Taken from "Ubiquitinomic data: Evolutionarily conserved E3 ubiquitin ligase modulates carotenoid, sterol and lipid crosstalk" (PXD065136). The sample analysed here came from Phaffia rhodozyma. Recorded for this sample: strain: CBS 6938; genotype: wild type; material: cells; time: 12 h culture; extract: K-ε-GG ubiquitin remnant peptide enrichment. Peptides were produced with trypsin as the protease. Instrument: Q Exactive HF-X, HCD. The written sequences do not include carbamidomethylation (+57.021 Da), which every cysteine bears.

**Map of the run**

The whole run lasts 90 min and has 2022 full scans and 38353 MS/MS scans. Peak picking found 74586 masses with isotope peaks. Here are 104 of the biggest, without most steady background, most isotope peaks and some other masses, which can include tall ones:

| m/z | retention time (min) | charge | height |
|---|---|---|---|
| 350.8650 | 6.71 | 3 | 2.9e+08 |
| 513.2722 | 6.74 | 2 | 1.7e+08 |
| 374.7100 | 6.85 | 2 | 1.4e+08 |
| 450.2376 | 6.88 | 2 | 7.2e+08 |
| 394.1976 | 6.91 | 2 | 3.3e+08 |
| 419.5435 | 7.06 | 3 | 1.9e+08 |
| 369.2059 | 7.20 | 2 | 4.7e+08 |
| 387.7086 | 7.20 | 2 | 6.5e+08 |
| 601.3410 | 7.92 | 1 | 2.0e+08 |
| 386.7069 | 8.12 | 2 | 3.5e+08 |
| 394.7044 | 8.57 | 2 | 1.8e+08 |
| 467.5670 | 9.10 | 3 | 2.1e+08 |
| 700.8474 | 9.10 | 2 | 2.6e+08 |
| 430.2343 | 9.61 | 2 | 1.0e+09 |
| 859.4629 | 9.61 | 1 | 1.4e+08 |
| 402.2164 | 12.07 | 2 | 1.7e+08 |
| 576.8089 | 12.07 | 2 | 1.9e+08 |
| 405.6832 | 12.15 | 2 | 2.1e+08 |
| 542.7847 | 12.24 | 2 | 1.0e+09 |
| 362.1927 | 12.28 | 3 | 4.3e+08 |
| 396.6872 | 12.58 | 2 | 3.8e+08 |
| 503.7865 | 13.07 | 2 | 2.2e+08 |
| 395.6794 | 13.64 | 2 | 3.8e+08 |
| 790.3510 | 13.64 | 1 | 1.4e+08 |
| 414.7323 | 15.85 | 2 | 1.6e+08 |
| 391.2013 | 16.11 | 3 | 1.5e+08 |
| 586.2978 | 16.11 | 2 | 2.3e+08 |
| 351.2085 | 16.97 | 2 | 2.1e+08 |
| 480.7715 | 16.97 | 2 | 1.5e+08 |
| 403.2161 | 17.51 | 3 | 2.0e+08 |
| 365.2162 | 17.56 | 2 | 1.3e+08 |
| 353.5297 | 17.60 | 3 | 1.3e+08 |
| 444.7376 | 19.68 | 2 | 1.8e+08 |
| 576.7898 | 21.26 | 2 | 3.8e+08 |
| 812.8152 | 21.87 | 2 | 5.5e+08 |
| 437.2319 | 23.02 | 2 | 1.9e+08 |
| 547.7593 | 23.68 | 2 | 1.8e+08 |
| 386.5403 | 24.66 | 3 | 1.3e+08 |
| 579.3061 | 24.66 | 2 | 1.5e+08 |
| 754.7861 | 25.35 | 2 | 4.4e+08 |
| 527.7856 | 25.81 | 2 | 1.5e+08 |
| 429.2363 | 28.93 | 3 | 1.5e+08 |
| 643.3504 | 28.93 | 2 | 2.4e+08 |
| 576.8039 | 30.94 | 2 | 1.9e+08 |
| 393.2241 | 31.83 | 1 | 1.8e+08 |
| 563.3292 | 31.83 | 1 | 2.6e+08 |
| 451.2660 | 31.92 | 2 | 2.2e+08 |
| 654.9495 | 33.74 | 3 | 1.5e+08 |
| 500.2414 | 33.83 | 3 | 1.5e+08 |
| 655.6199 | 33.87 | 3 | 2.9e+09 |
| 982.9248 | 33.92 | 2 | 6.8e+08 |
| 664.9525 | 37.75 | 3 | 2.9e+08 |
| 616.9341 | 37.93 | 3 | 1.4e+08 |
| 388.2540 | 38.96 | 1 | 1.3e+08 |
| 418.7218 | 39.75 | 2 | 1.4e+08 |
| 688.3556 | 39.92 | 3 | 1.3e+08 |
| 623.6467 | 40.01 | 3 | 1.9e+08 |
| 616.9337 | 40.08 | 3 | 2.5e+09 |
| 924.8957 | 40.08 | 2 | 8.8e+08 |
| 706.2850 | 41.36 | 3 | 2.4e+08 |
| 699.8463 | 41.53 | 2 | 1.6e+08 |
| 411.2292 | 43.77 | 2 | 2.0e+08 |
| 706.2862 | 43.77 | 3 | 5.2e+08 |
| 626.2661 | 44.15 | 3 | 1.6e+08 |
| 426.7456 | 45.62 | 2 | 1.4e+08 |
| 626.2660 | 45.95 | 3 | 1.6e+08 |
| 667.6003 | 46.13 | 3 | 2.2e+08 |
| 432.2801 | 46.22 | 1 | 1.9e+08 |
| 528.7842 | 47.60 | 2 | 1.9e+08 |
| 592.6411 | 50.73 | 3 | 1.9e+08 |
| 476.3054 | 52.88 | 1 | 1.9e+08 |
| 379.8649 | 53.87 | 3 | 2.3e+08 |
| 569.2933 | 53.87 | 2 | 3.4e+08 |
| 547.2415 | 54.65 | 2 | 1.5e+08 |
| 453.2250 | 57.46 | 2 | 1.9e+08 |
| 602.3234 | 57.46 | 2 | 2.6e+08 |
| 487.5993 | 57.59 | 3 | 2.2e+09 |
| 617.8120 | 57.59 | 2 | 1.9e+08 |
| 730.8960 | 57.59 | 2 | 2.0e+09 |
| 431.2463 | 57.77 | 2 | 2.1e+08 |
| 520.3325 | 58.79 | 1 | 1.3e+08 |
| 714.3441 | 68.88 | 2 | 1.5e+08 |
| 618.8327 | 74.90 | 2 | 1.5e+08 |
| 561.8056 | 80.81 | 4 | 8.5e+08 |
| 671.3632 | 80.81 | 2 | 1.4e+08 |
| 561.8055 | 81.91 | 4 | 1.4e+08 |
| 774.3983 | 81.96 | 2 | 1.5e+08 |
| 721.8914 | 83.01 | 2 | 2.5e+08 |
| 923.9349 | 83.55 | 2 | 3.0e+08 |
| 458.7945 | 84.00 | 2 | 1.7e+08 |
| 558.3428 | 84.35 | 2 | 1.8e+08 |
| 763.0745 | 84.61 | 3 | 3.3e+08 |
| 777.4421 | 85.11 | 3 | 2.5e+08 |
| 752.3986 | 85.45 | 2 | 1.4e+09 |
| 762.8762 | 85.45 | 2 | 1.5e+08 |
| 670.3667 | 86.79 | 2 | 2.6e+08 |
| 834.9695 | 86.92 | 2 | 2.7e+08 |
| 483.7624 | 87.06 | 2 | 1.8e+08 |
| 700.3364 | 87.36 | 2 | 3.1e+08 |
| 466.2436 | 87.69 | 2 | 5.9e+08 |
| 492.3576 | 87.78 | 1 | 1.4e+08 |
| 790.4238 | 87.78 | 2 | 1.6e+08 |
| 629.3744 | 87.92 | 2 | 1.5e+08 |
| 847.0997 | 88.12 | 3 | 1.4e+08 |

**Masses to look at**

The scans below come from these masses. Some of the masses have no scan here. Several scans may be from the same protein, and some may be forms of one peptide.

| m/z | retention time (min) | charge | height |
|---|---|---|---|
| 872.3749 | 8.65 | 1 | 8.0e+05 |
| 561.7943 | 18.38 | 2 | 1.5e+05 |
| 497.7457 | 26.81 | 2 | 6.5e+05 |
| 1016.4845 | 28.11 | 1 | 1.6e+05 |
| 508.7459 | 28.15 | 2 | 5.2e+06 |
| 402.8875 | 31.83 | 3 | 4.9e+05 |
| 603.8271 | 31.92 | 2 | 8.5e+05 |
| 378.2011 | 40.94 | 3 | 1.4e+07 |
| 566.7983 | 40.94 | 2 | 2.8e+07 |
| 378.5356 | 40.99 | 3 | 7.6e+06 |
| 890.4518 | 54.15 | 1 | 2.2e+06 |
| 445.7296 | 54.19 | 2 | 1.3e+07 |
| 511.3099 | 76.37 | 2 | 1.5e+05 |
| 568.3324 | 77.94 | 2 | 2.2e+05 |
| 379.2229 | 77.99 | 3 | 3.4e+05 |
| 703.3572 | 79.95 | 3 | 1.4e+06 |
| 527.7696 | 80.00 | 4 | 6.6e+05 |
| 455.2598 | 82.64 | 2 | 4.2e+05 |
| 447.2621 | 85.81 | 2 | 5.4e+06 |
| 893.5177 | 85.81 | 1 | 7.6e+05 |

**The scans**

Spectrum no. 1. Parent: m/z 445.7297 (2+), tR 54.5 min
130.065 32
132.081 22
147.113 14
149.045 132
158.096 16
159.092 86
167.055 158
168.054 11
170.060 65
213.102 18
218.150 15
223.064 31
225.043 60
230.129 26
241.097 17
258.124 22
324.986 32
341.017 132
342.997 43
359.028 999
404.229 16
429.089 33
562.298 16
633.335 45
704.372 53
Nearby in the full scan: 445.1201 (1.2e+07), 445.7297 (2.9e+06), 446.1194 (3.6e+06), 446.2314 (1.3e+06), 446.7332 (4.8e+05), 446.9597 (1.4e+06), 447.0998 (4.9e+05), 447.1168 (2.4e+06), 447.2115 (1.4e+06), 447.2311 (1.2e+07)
Candidates:
1) WAASAWAK (0.90)
Annotation:
* 147.113 = y1
* 218.150 = y2
* 404.229 = y3
* 562.298 = y5
* 633.335 = y6
* 704.372 = y7
* 258.124 = b2
* 230.129 = a2
* 159.092 = immonium W

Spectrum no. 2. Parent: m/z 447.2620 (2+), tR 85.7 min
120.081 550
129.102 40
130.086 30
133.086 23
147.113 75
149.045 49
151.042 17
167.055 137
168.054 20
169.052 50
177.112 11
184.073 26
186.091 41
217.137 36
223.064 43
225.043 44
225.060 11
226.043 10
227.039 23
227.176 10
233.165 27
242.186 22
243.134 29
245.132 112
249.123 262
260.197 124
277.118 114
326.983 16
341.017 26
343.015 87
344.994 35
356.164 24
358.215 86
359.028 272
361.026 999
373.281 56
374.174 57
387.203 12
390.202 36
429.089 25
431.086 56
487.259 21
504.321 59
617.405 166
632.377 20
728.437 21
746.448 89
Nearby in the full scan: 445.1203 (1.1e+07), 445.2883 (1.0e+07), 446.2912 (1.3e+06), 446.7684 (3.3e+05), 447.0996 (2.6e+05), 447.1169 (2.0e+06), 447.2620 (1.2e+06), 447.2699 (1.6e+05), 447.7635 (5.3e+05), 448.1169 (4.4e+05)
Candidates:
1) FELMILK (0.99)
Annotation:
* 147.113 = y1
* 260.197 = y2
* 373.281 = y3
* 504.321 = y4
* 617.405 = y5
* 746.448 = y6
* 277.118 = b2
* 390.202 = b3
* 129.102 = y1-H2O
* 130.086 = y1-NH3
* 242.186 = y2-H2O
* 728.437 = y6-H2O
* 249.123 = a2
* 356.164 = internal ELM-H2O
* 358.215 = internal LMI
* 374.174 = internal ELM
* 487.259 = internal ELMI
* 120.081 = immonium F

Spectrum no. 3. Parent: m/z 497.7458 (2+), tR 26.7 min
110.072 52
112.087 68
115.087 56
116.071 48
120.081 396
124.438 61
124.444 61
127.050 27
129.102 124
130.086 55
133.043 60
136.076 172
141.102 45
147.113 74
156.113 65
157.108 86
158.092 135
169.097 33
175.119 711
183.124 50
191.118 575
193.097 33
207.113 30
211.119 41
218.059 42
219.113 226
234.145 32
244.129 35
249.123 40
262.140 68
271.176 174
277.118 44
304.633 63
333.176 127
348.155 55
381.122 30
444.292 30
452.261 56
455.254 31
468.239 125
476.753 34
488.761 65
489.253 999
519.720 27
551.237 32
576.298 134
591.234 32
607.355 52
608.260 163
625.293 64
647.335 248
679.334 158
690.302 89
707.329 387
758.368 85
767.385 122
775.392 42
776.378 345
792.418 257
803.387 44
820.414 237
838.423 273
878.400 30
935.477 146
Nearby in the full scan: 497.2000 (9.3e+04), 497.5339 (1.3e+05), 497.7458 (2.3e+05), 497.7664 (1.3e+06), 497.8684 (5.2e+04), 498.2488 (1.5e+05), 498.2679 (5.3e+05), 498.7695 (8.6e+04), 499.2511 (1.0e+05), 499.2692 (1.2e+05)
Candidates:
1) AFEASGVADK (0.99)
Annotation:
* 147.113 = y1
* 262.140 = y2
* 333.176 = y3
* 576.298 = y6
* 647.335 = y7
* 776.378 = y8
* 219.113 = b2
* 348.155 = b3
* 129.102 = y1-H2O
* 130.086 = y1-NH3
* 244.129 = y2-H2O
* 758.368 = y8-H2O
* 191.118 = a2
* 120.081 = immonium F
Looks chimeric with: RACYGVLR [z=2] - y1 175.119, y4 444.292, b4 551.237, y5 607.355, b5 608.260, b6 707.329, y6 767.385, b7 820.414, y7 838.423

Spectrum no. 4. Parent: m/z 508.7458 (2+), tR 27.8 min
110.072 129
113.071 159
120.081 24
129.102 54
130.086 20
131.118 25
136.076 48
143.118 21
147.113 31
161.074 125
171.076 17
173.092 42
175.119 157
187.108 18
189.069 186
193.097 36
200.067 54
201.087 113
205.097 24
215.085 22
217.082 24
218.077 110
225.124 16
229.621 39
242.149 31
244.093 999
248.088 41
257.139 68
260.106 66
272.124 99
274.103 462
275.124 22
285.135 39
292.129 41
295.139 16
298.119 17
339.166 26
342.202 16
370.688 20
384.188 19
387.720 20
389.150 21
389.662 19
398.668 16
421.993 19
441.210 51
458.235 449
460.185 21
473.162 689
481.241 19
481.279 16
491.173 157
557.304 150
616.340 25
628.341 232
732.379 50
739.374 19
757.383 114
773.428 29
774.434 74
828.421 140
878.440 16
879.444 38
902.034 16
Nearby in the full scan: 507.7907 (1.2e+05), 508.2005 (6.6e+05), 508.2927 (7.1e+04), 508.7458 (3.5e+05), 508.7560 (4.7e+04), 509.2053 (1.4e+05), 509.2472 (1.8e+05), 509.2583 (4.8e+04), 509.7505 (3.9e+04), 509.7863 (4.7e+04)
Candidates:
1) GMAEAVPADR (0.99)
Annotation:
* 175.119 = y1
* 458.235 = y4
* 557.304 = y5
* 628.341 = y6
* 757.383 = y7
* 828.421 = y8
* 189.069 = b2
* 260.106 = b3
* 389.150 = b4
* 460.185 = b5
* 441.210 = y4-NH3
* 739.374 = y7-H2O
* 161.074 = a2
* 272.124 = internal AEA

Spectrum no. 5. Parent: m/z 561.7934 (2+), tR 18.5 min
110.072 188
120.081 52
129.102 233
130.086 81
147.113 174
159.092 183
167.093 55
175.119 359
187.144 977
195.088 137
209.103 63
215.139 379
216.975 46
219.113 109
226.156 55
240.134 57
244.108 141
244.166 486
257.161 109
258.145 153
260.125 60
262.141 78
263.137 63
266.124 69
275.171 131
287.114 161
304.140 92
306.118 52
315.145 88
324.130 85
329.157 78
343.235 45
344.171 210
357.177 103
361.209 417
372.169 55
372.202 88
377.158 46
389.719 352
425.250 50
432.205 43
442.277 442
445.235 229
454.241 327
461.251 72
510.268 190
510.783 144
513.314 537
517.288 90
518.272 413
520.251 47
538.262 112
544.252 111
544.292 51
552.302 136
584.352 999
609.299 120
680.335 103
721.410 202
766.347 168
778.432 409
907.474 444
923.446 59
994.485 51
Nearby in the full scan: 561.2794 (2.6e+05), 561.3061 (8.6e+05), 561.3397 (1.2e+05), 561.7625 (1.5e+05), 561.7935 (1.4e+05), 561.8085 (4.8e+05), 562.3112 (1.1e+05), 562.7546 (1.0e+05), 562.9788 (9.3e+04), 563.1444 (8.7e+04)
Candidates:
1) KAFEASGVADK (0.90)
Annotation:
* 147.113 = y1
* 262.141 = y2
* 923.446 = y9
* 994.485 = y10
* 129.102 = y1-H2O
* 130.086 = y1-NH3
* 120.081 = immonium F

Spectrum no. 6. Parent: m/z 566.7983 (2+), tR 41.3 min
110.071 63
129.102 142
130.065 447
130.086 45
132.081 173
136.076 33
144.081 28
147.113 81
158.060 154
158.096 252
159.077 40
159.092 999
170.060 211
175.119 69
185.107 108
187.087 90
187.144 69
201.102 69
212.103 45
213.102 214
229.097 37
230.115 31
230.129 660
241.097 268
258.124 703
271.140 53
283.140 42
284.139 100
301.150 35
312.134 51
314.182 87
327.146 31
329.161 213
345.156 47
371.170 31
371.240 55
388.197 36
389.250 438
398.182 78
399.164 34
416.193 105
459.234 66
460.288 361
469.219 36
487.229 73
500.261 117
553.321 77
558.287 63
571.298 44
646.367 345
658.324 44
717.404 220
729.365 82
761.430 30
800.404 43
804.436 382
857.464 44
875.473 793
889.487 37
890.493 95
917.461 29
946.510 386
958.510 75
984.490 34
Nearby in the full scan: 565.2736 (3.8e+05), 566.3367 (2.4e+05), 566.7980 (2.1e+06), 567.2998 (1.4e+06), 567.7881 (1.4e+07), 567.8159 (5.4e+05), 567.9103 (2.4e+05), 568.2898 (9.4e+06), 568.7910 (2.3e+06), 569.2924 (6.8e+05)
Compared with scan 1, this peptide measures about 242.14 Da heavier. The peaks in common include that scan's b2 and y1. Moved by the same mass: scan 1's y2 to 460.288 (y3 here), y3 to 646.367 (y4 here), y5 to 804.436 (y6 here), y6 to 875.473 (y7 here), y7 to 946.510 (y8 here).
Candidates:
1) WAASAWAK[+114.0429]K (0.99)
Annotation:
* 147.113 = y1
* 389.250 = y2
* 460.288 = y3
* 646.367 = y4
* 717.404 = y5
* 804.436 = y6
* 875.473 = y7
* 946.510 = y8
* 258.124 = b2
* 329.161 = b3
* 416.193 = b4
* 487.229 = b5
* 129.102 = y1-H2O
* 130.086 = y1-NH3
* 371.240 = y2-H2O
* 857.464 = y7-H2O
* 398.182 = b4-H2O
* 469.219 = b5-H2O
* 230.129 = a2
* 388.197 = a4
* 459.234 = a5
* 558.287 = precursor-NH3^2
* 159.077 = internal AS
* 212.103 = internal AAS-H2O
* 230.115 = internal AAS
* 301.150 = internal AASA
* 314.182 = internal AK[+114.0429]
* 327.146 = internal SAW-H2O
* 345.156 = internal SAW
* 500.261 = internal WAK[+114.0429]
* 571.298 = internal AWAK[+114.0429]
* 159.092 = immonium W

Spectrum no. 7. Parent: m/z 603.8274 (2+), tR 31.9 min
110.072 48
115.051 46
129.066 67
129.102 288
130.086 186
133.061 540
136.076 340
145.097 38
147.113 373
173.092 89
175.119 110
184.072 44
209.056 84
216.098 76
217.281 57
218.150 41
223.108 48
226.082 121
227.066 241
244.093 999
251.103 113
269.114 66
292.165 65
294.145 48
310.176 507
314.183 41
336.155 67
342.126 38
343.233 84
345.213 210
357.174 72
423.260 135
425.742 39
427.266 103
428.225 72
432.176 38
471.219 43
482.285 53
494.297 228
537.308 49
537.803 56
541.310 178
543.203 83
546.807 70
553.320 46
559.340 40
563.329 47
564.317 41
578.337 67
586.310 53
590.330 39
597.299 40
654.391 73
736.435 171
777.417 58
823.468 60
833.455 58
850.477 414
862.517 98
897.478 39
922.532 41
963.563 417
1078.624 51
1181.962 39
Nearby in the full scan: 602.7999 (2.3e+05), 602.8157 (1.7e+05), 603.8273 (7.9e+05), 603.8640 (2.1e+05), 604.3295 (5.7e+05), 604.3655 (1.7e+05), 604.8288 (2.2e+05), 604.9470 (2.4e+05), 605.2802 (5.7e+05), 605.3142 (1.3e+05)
Candidates:
1) DQLNK[+114.0429]AIYK (0.99)
Annotation:
* 147.113 = y1
* 310.176 = y2
* 423.260 = y3
* 494.297 = y4
* 736.435 = y5
* 850.477 = y6
* 425.742 = y6^2
* 963.563 = y7
* 482.285 = y7^2
* 244.093 = b2
* 357.174 = b3
* 471.219 = b4
* 897.478 = b7
* 129.102 = y1-H2O
* 130.086 = y1-NH3
* 292.165 = y2-H2O
* 833.455 = y6-NH3
* 537.803 = y8-NH3^2
* 226.082 = b2-H2O
* 227.066 = b2-NH3
* 216.098 = a2
* 314.183 = internal K[+114.0429]A
* 427.266 = internal K[+114.0429]AI
* 428.225 = internal NK[+114.0429]A
* 541.310 = internal LNK[+114.0429]A
* 590.330 = internal K[+114.0429]AIY
* 136.076 = immonium Y

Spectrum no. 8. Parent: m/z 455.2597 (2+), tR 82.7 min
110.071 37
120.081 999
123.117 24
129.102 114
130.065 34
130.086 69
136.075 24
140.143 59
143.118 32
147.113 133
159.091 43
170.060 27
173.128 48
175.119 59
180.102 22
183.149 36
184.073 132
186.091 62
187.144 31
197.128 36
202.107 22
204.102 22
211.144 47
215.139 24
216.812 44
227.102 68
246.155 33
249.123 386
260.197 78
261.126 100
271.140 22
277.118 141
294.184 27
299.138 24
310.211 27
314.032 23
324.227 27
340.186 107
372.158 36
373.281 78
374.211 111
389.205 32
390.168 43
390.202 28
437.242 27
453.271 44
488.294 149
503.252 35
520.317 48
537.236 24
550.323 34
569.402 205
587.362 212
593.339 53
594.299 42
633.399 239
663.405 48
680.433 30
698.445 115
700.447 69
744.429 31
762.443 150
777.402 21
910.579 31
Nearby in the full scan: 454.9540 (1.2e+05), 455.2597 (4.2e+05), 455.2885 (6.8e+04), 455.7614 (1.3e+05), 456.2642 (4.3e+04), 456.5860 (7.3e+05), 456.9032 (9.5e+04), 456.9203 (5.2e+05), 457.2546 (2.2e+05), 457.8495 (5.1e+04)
Compared with scan 2, the neutral mass is about 16.00 Da heavier. Shared peaks include that scan's b2, b3, y1, y2 and y3. Moved by the same mass: scan 2's y4 to 520.317, y5 to 633.399, y6 to 762.443.
Candidates:
1) FELM[+15.9949]ILK (0.99)
Annotation:
* 147.113 = y1
* 260.197 = y2
* 373.281 = y3
* 520.317 = y4
* 633.399 = y5
* 762.443 = y6
* 277.118 = b2
* 390.202 = b3
* 537.236 = b4
* 129.102 = y1-H2O
* 130.086 = y1-NH3
* 569.402 = y5-CH4SO
* 698.445 = y6-CH4SO
* 744.429 = y6-H2O
* 249.123 = a2
* 261.126 = internal LM[+15.9949]
* 372.158 = internal ELM[+15.9949]-H2O
* 374.211 = internal LM[+15.9949]I
* 390.168 = internal ELM[+15.9949]
* 503.252 = internal ELM[+15.9949]I
* 120.081 = immonium F

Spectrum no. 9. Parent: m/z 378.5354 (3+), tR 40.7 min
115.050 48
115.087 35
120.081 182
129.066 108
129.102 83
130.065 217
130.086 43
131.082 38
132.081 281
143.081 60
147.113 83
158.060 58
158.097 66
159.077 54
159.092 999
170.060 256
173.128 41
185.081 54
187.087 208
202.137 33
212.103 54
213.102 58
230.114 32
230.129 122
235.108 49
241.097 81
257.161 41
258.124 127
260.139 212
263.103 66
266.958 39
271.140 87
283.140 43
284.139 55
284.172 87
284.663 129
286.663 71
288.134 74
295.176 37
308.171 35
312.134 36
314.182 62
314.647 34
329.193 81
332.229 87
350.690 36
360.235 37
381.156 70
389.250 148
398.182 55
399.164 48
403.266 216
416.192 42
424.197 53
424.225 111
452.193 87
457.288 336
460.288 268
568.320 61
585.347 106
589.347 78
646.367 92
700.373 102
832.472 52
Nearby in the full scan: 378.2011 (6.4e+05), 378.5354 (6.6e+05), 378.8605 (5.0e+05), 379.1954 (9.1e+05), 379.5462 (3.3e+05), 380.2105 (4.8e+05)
Candidates:
1) WAASAWAK[+114.0429]K selected as M+1 (0.95)
Annotation:
* 147.113 = y1
* 389.250 = y2
* 460.288 = y3
* 646.367 = y4
* 258.124 = b2
* 416.192 = b4
* 129.102 = y1-H2O
* 130.086 = y1-NH3
* 700.373 = y5-NH3
* 350.690 = y5-NH3^2
* 398.182 = b4-H2O
* 230.129 = a2
* 212.103 = internal AAS-H2O
* 230.114 = internal AAS
* 159.092 = immonium W

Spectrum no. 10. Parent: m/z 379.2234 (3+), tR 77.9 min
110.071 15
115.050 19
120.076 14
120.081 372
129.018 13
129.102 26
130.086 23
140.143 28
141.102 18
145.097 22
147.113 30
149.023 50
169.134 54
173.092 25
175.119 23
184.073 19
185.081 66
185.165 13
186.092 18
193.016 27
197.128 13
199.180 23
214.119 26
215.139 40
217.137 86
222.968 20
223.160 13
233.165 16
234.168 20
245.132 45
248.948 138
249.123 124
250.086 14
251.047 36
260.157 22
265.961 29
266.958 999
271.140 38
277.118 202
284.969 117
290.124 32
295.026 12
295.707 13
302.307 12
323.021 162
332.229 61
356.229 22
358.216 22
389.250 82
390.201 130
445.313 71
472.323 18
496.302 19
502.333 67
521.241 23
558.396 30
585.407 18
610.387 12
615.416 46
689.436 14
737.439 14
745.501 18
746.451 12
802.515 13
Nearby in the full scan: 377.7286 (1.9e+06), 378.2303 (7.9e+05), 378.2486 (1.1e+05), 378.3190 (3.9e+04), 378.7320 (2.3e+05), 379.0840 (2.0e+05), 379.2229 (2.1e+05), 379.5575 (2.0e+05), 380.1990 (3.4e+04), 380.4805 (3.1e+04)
Relative to scan 2, the neutral mass is about 242.14 Da heavier. Shared peaks include scan 2's b2, b3 and y1. Shifted by that mass: that scan's y2 to 502.333 (y3 here), y3 to 615.416 (y4 here), y4 to 746.451 (y5 here).
Candidates:
1) FELMILK[+114.0429]K (0.98)
Annotation:
* 147.113 = y1
* 389.250 = y2
* 502.333 = y3
* 615.416 = y4
* 746.451 = y5
* 277.118 = b2
* 390.201 = b3
* 521.241 = b4
* 129.102 = y1-H2O
* 130.086 = y1-NH3
* 249.123 = a2
* 358.216 = internal LMI
* 120.081 = immonium F

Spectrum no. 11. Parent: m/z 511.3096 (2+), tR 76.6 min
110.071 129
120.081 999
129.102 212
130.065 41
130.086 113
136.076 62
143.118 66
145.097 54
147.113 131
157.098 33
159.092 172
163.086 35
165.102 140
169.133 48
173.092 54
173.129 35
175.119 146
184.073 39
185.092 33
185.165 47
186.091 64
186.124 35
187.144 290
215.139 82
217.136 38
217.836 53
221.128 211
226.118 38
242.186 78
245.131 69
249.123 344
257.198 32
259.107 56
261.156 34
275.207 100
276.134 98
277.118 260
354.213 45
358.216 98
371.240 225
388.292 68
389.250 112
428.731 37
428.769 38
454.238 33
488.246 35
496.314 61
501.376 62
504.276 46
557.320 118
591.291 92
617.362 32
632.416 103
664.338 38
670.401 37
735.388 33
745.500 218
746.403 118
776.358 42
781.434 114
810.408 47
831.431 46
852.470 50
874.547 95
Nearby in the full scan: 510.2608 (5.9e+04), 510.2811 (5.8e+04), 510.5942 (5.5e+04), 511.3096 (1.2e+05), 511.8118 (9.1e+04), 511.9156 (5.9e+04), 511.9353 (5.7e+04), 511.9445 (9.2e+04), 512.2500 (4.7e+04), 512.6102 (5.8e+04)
Relative to scan 10, the neutral mass is about 114.04 Da lighter. Shared peaks include that scan's b2 and y1. Shifted by that mass: that scan's y2 to 275.207, y3 to 388.292, y4 to 501.376, y5 to 632.416.
Candidates:
1) FELMILKK (0.99)
Annotation:
* 147.113 = y1
* 275.207 = y2
* 388.292 = y3
* 501.376 = y4
* 632.416 = y5
* 745.500 = y6
* 874.547 = y7
* 277.118 = b2
* 129.102 = y1-H2O
* 130.086 = y1-NH3
* 257.198 = y2-H2O
* 428.769 = y7-H2O^2
* 259.107 = b2-H2O
* 249.123 = a2
* 358.216 = internal LMI
* 120.081 = immonium F

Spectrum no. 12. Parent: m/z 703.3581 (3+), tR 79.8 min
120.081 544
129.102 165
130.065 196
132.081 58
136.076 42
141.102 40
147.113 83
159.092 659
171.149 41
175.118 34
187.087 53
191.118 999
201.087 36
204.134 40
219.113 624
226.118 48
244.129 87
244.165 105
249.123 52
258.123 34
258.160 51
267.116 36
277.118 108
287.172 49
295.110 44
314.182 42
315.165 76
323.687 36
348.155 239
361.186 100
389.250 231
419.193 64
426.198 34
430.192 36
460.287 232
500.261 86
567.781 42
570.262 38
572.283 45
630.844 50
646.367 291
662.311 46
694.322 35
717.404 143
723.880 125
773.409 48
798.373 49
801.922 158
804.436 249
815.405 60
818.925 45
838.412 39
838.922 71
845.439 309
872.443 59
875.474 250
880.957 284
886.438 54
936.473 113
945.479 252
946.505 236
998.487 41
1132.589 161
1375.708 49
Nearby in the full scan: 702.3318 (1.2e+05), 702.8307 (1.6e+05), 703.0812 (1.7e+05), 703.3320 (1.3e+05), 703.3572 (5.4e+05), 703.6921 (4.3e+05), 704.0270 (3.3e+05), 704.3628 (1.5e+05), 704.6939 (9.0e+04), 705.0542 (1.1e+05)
Relative to scan 6, this peptide measures about 975.47 Da heavier. Shared peaks include scan 6's y1, y2, y3, y4, y5, y6, y7 and y8.
Candidates:
1) AFEASGVADKWAASAWAK[+114.0429]K (0.99)
Annotation:
* 147.113 = y1
* 389.250 = y2
* 460.287 = y3
* 646.367 = y4
* 323.687 = y4^2
* 717.404 = y5
* 804.436 = y6
* 875.474 = y7
* 946.505 = y8
* 1132.589 = y9
* 630.844 = y10^2
* 1375.708 = y11
* 723.880 = y12^2
* 773.409 = y13^2
* 801.922 = y14^2
* 845.439 = y15^2
* 880.957 = y16^2
* 945.479 = y17^2
* 219.113 = b2
* 348.155 = b3
* 419.193 = b4
* 662.311 = b7
* 129.102 = y1-H2O
* 872.443 = y16-NH3^2
* 936.473 = y17-H2O^2
* 191.118 = a2
* 201.087 = internal EA
* 244.129 = internal DK
* 249.123 = internal FE-CO
* 258.123 = internal WA
* 277.118 = internal FE
* 314.182 = internal AK[+114.0429]
* 315.165 = internal ADK
* 500.261 = internal WAK[+114.0429]
* 120.081 = immonium F
* 159.092 = immonium W

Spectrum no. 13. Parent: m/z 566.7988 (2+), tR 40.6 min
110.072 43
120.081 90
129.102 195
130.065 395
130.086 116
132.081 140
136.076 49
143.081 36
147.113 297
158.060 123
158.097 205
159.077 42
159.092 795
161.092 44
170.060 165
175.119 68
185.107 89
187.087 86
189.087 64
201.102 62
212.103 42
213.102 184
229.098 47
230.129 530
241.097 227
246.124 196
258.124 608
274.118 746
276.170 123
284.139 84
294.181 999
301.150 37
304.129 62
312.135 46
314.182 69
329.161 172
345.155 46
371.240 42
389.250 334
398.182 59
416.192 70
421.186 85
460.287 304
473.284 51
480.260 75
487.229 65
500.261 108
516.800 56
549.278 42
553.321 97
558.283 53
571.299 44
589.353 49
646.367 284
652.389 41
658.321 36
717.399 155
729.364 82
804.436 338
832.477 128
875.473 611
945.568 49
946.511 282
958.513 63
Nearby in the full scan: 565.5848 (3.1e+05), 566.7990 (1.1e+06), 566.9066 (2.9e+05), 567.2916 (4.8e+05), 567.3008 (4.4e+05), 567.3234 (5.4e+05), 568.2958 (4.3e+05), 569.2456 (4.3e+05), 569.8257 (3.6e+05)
The same precursor as scan 6. The peaks in common include that scan's y1, y2, y3, y4, y5, y6, y7 and y8.
Candidates:
1) WAASAWAK[+114.0429]K (0.99)
Annotation:
* 147.113 = y1
* 389.250 = y2
* 460.287 = y3
* 646.367 = y4
* 717.399 = y5
* 804.436 = y6
* 875.473 = y7
* 946.511 = y8
* 258.124 = b2
* 329.161 = b3
* 416.192 = b4
* 487.229 = b5
* 129.102 = y1-H2O
* 130.086 = y1-NH3
* 371.240 = y2-H2O
* 398.182 = b4-H2O
* 230.129 = a2
* 558.283 = precursor-NH3^2
* 143.081 = internal AA
* 159.077 = internal AS
* 301.150 = internal AASA
* 314.182 = internal AK[+114.0429]
* 345.155 = internal SAW
* 500.261 = internal WAK[+114.0429]
* 571.299 = internal AWAK[+114.0429]
* 159.092 = immonium W

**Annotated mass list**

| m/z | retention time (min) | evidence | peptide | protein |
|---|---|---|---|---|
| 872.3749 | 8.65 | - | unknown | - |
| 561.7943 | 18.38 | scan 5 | KAFEASGVADK | Ribosomal protein (A0A0F7SLH7) |
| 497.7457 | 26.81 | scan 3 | AFEASGVADK | Ribosomal protein (A0A0F7SLH7) |
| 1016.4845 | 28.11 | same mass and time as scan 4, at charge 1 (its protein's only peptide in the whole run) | GMAEAVPADR | THUMP domain-containing proteins (A0A0F7SRN9) (rests on one peptide) |
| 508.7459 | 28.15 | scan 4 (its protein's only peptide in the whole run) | GMAEAVPADR | THUMP domain-containing proteins (A0A0F7SRN9) (rests on one peptide) |
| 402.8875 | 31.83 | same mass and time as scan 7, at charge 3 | DQLNK[+114.0429]AIYK | Ribosomal protein (A0A0F7SLH7) |
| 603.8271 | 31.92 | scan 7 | DQLNK[+114.0429]AIYK | Ribosomal protein (A0A0F7SLH7) |
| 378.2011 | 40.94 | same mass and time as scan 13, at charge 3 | WAASAWAK[+114.0429]K | Ribosomal protein (A0A0F7SLH7) |
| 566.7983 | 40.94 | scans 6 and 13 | WAASAWAK[+114.0429]K | Ribosomal protein (A0A0F7SLH7) |
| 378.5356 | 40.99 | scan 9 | WAASAWAK[+114.0429]K selected as M+1 | Ribosomal protein (A0A0F7SLH7) |
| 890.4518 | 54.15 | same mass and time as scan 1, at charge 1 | WAASAWAK | Ribosomal protein (A0A0F7SLH7) |
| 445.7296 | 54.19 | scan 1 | WAASAWAK | Ribosomal protein (A0A0F7SLH7) |
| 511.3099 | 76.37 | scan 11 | FELMILKK | Ribosomal protein (A0A0F7SLH7) |
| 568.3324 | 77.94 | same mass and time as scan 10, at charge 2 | FELMILK[+114.0429]K | Ribosomal protein (A0A0F7SLH7) |
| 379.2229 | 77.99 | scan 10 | FELMILK[+114.0429]K | Ribosomal protein (A0A0F7SLH7) |
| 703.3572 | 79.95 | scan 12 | AFEASGVADKWAASAWAK[+114.0429]K | Ribosomal protein (A0A0F7SLH7) |
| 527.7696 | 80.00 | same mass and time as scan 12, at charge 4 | AFEASGVADKWAASAWAK[+114.0429]K | Ribosomal protein (A0A0F7SLH7) |
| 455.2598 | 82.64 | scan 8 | FELM[+15.9949]ILK | Ribosomal protein (A0A0F7SLH7) |
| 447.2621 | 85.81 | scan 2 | FELMILK | Ribosomal protein (A0A0F7SLH7) |
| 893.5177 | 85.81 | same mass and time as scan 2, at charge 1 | FELMILK | Ribosomal protein (A0A0F7SLH7) |

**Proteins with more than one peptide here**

- Scans 1, 2, 3, 5, 6, 7, 8, 9, 10, 11, 12 and 13: 8 peptides of Ribosomal protein (A0A0F7SLH7, Phaffia rhodozyma). These scans cover residues 97-116, 132-139 and 143-151 of its 156 residues.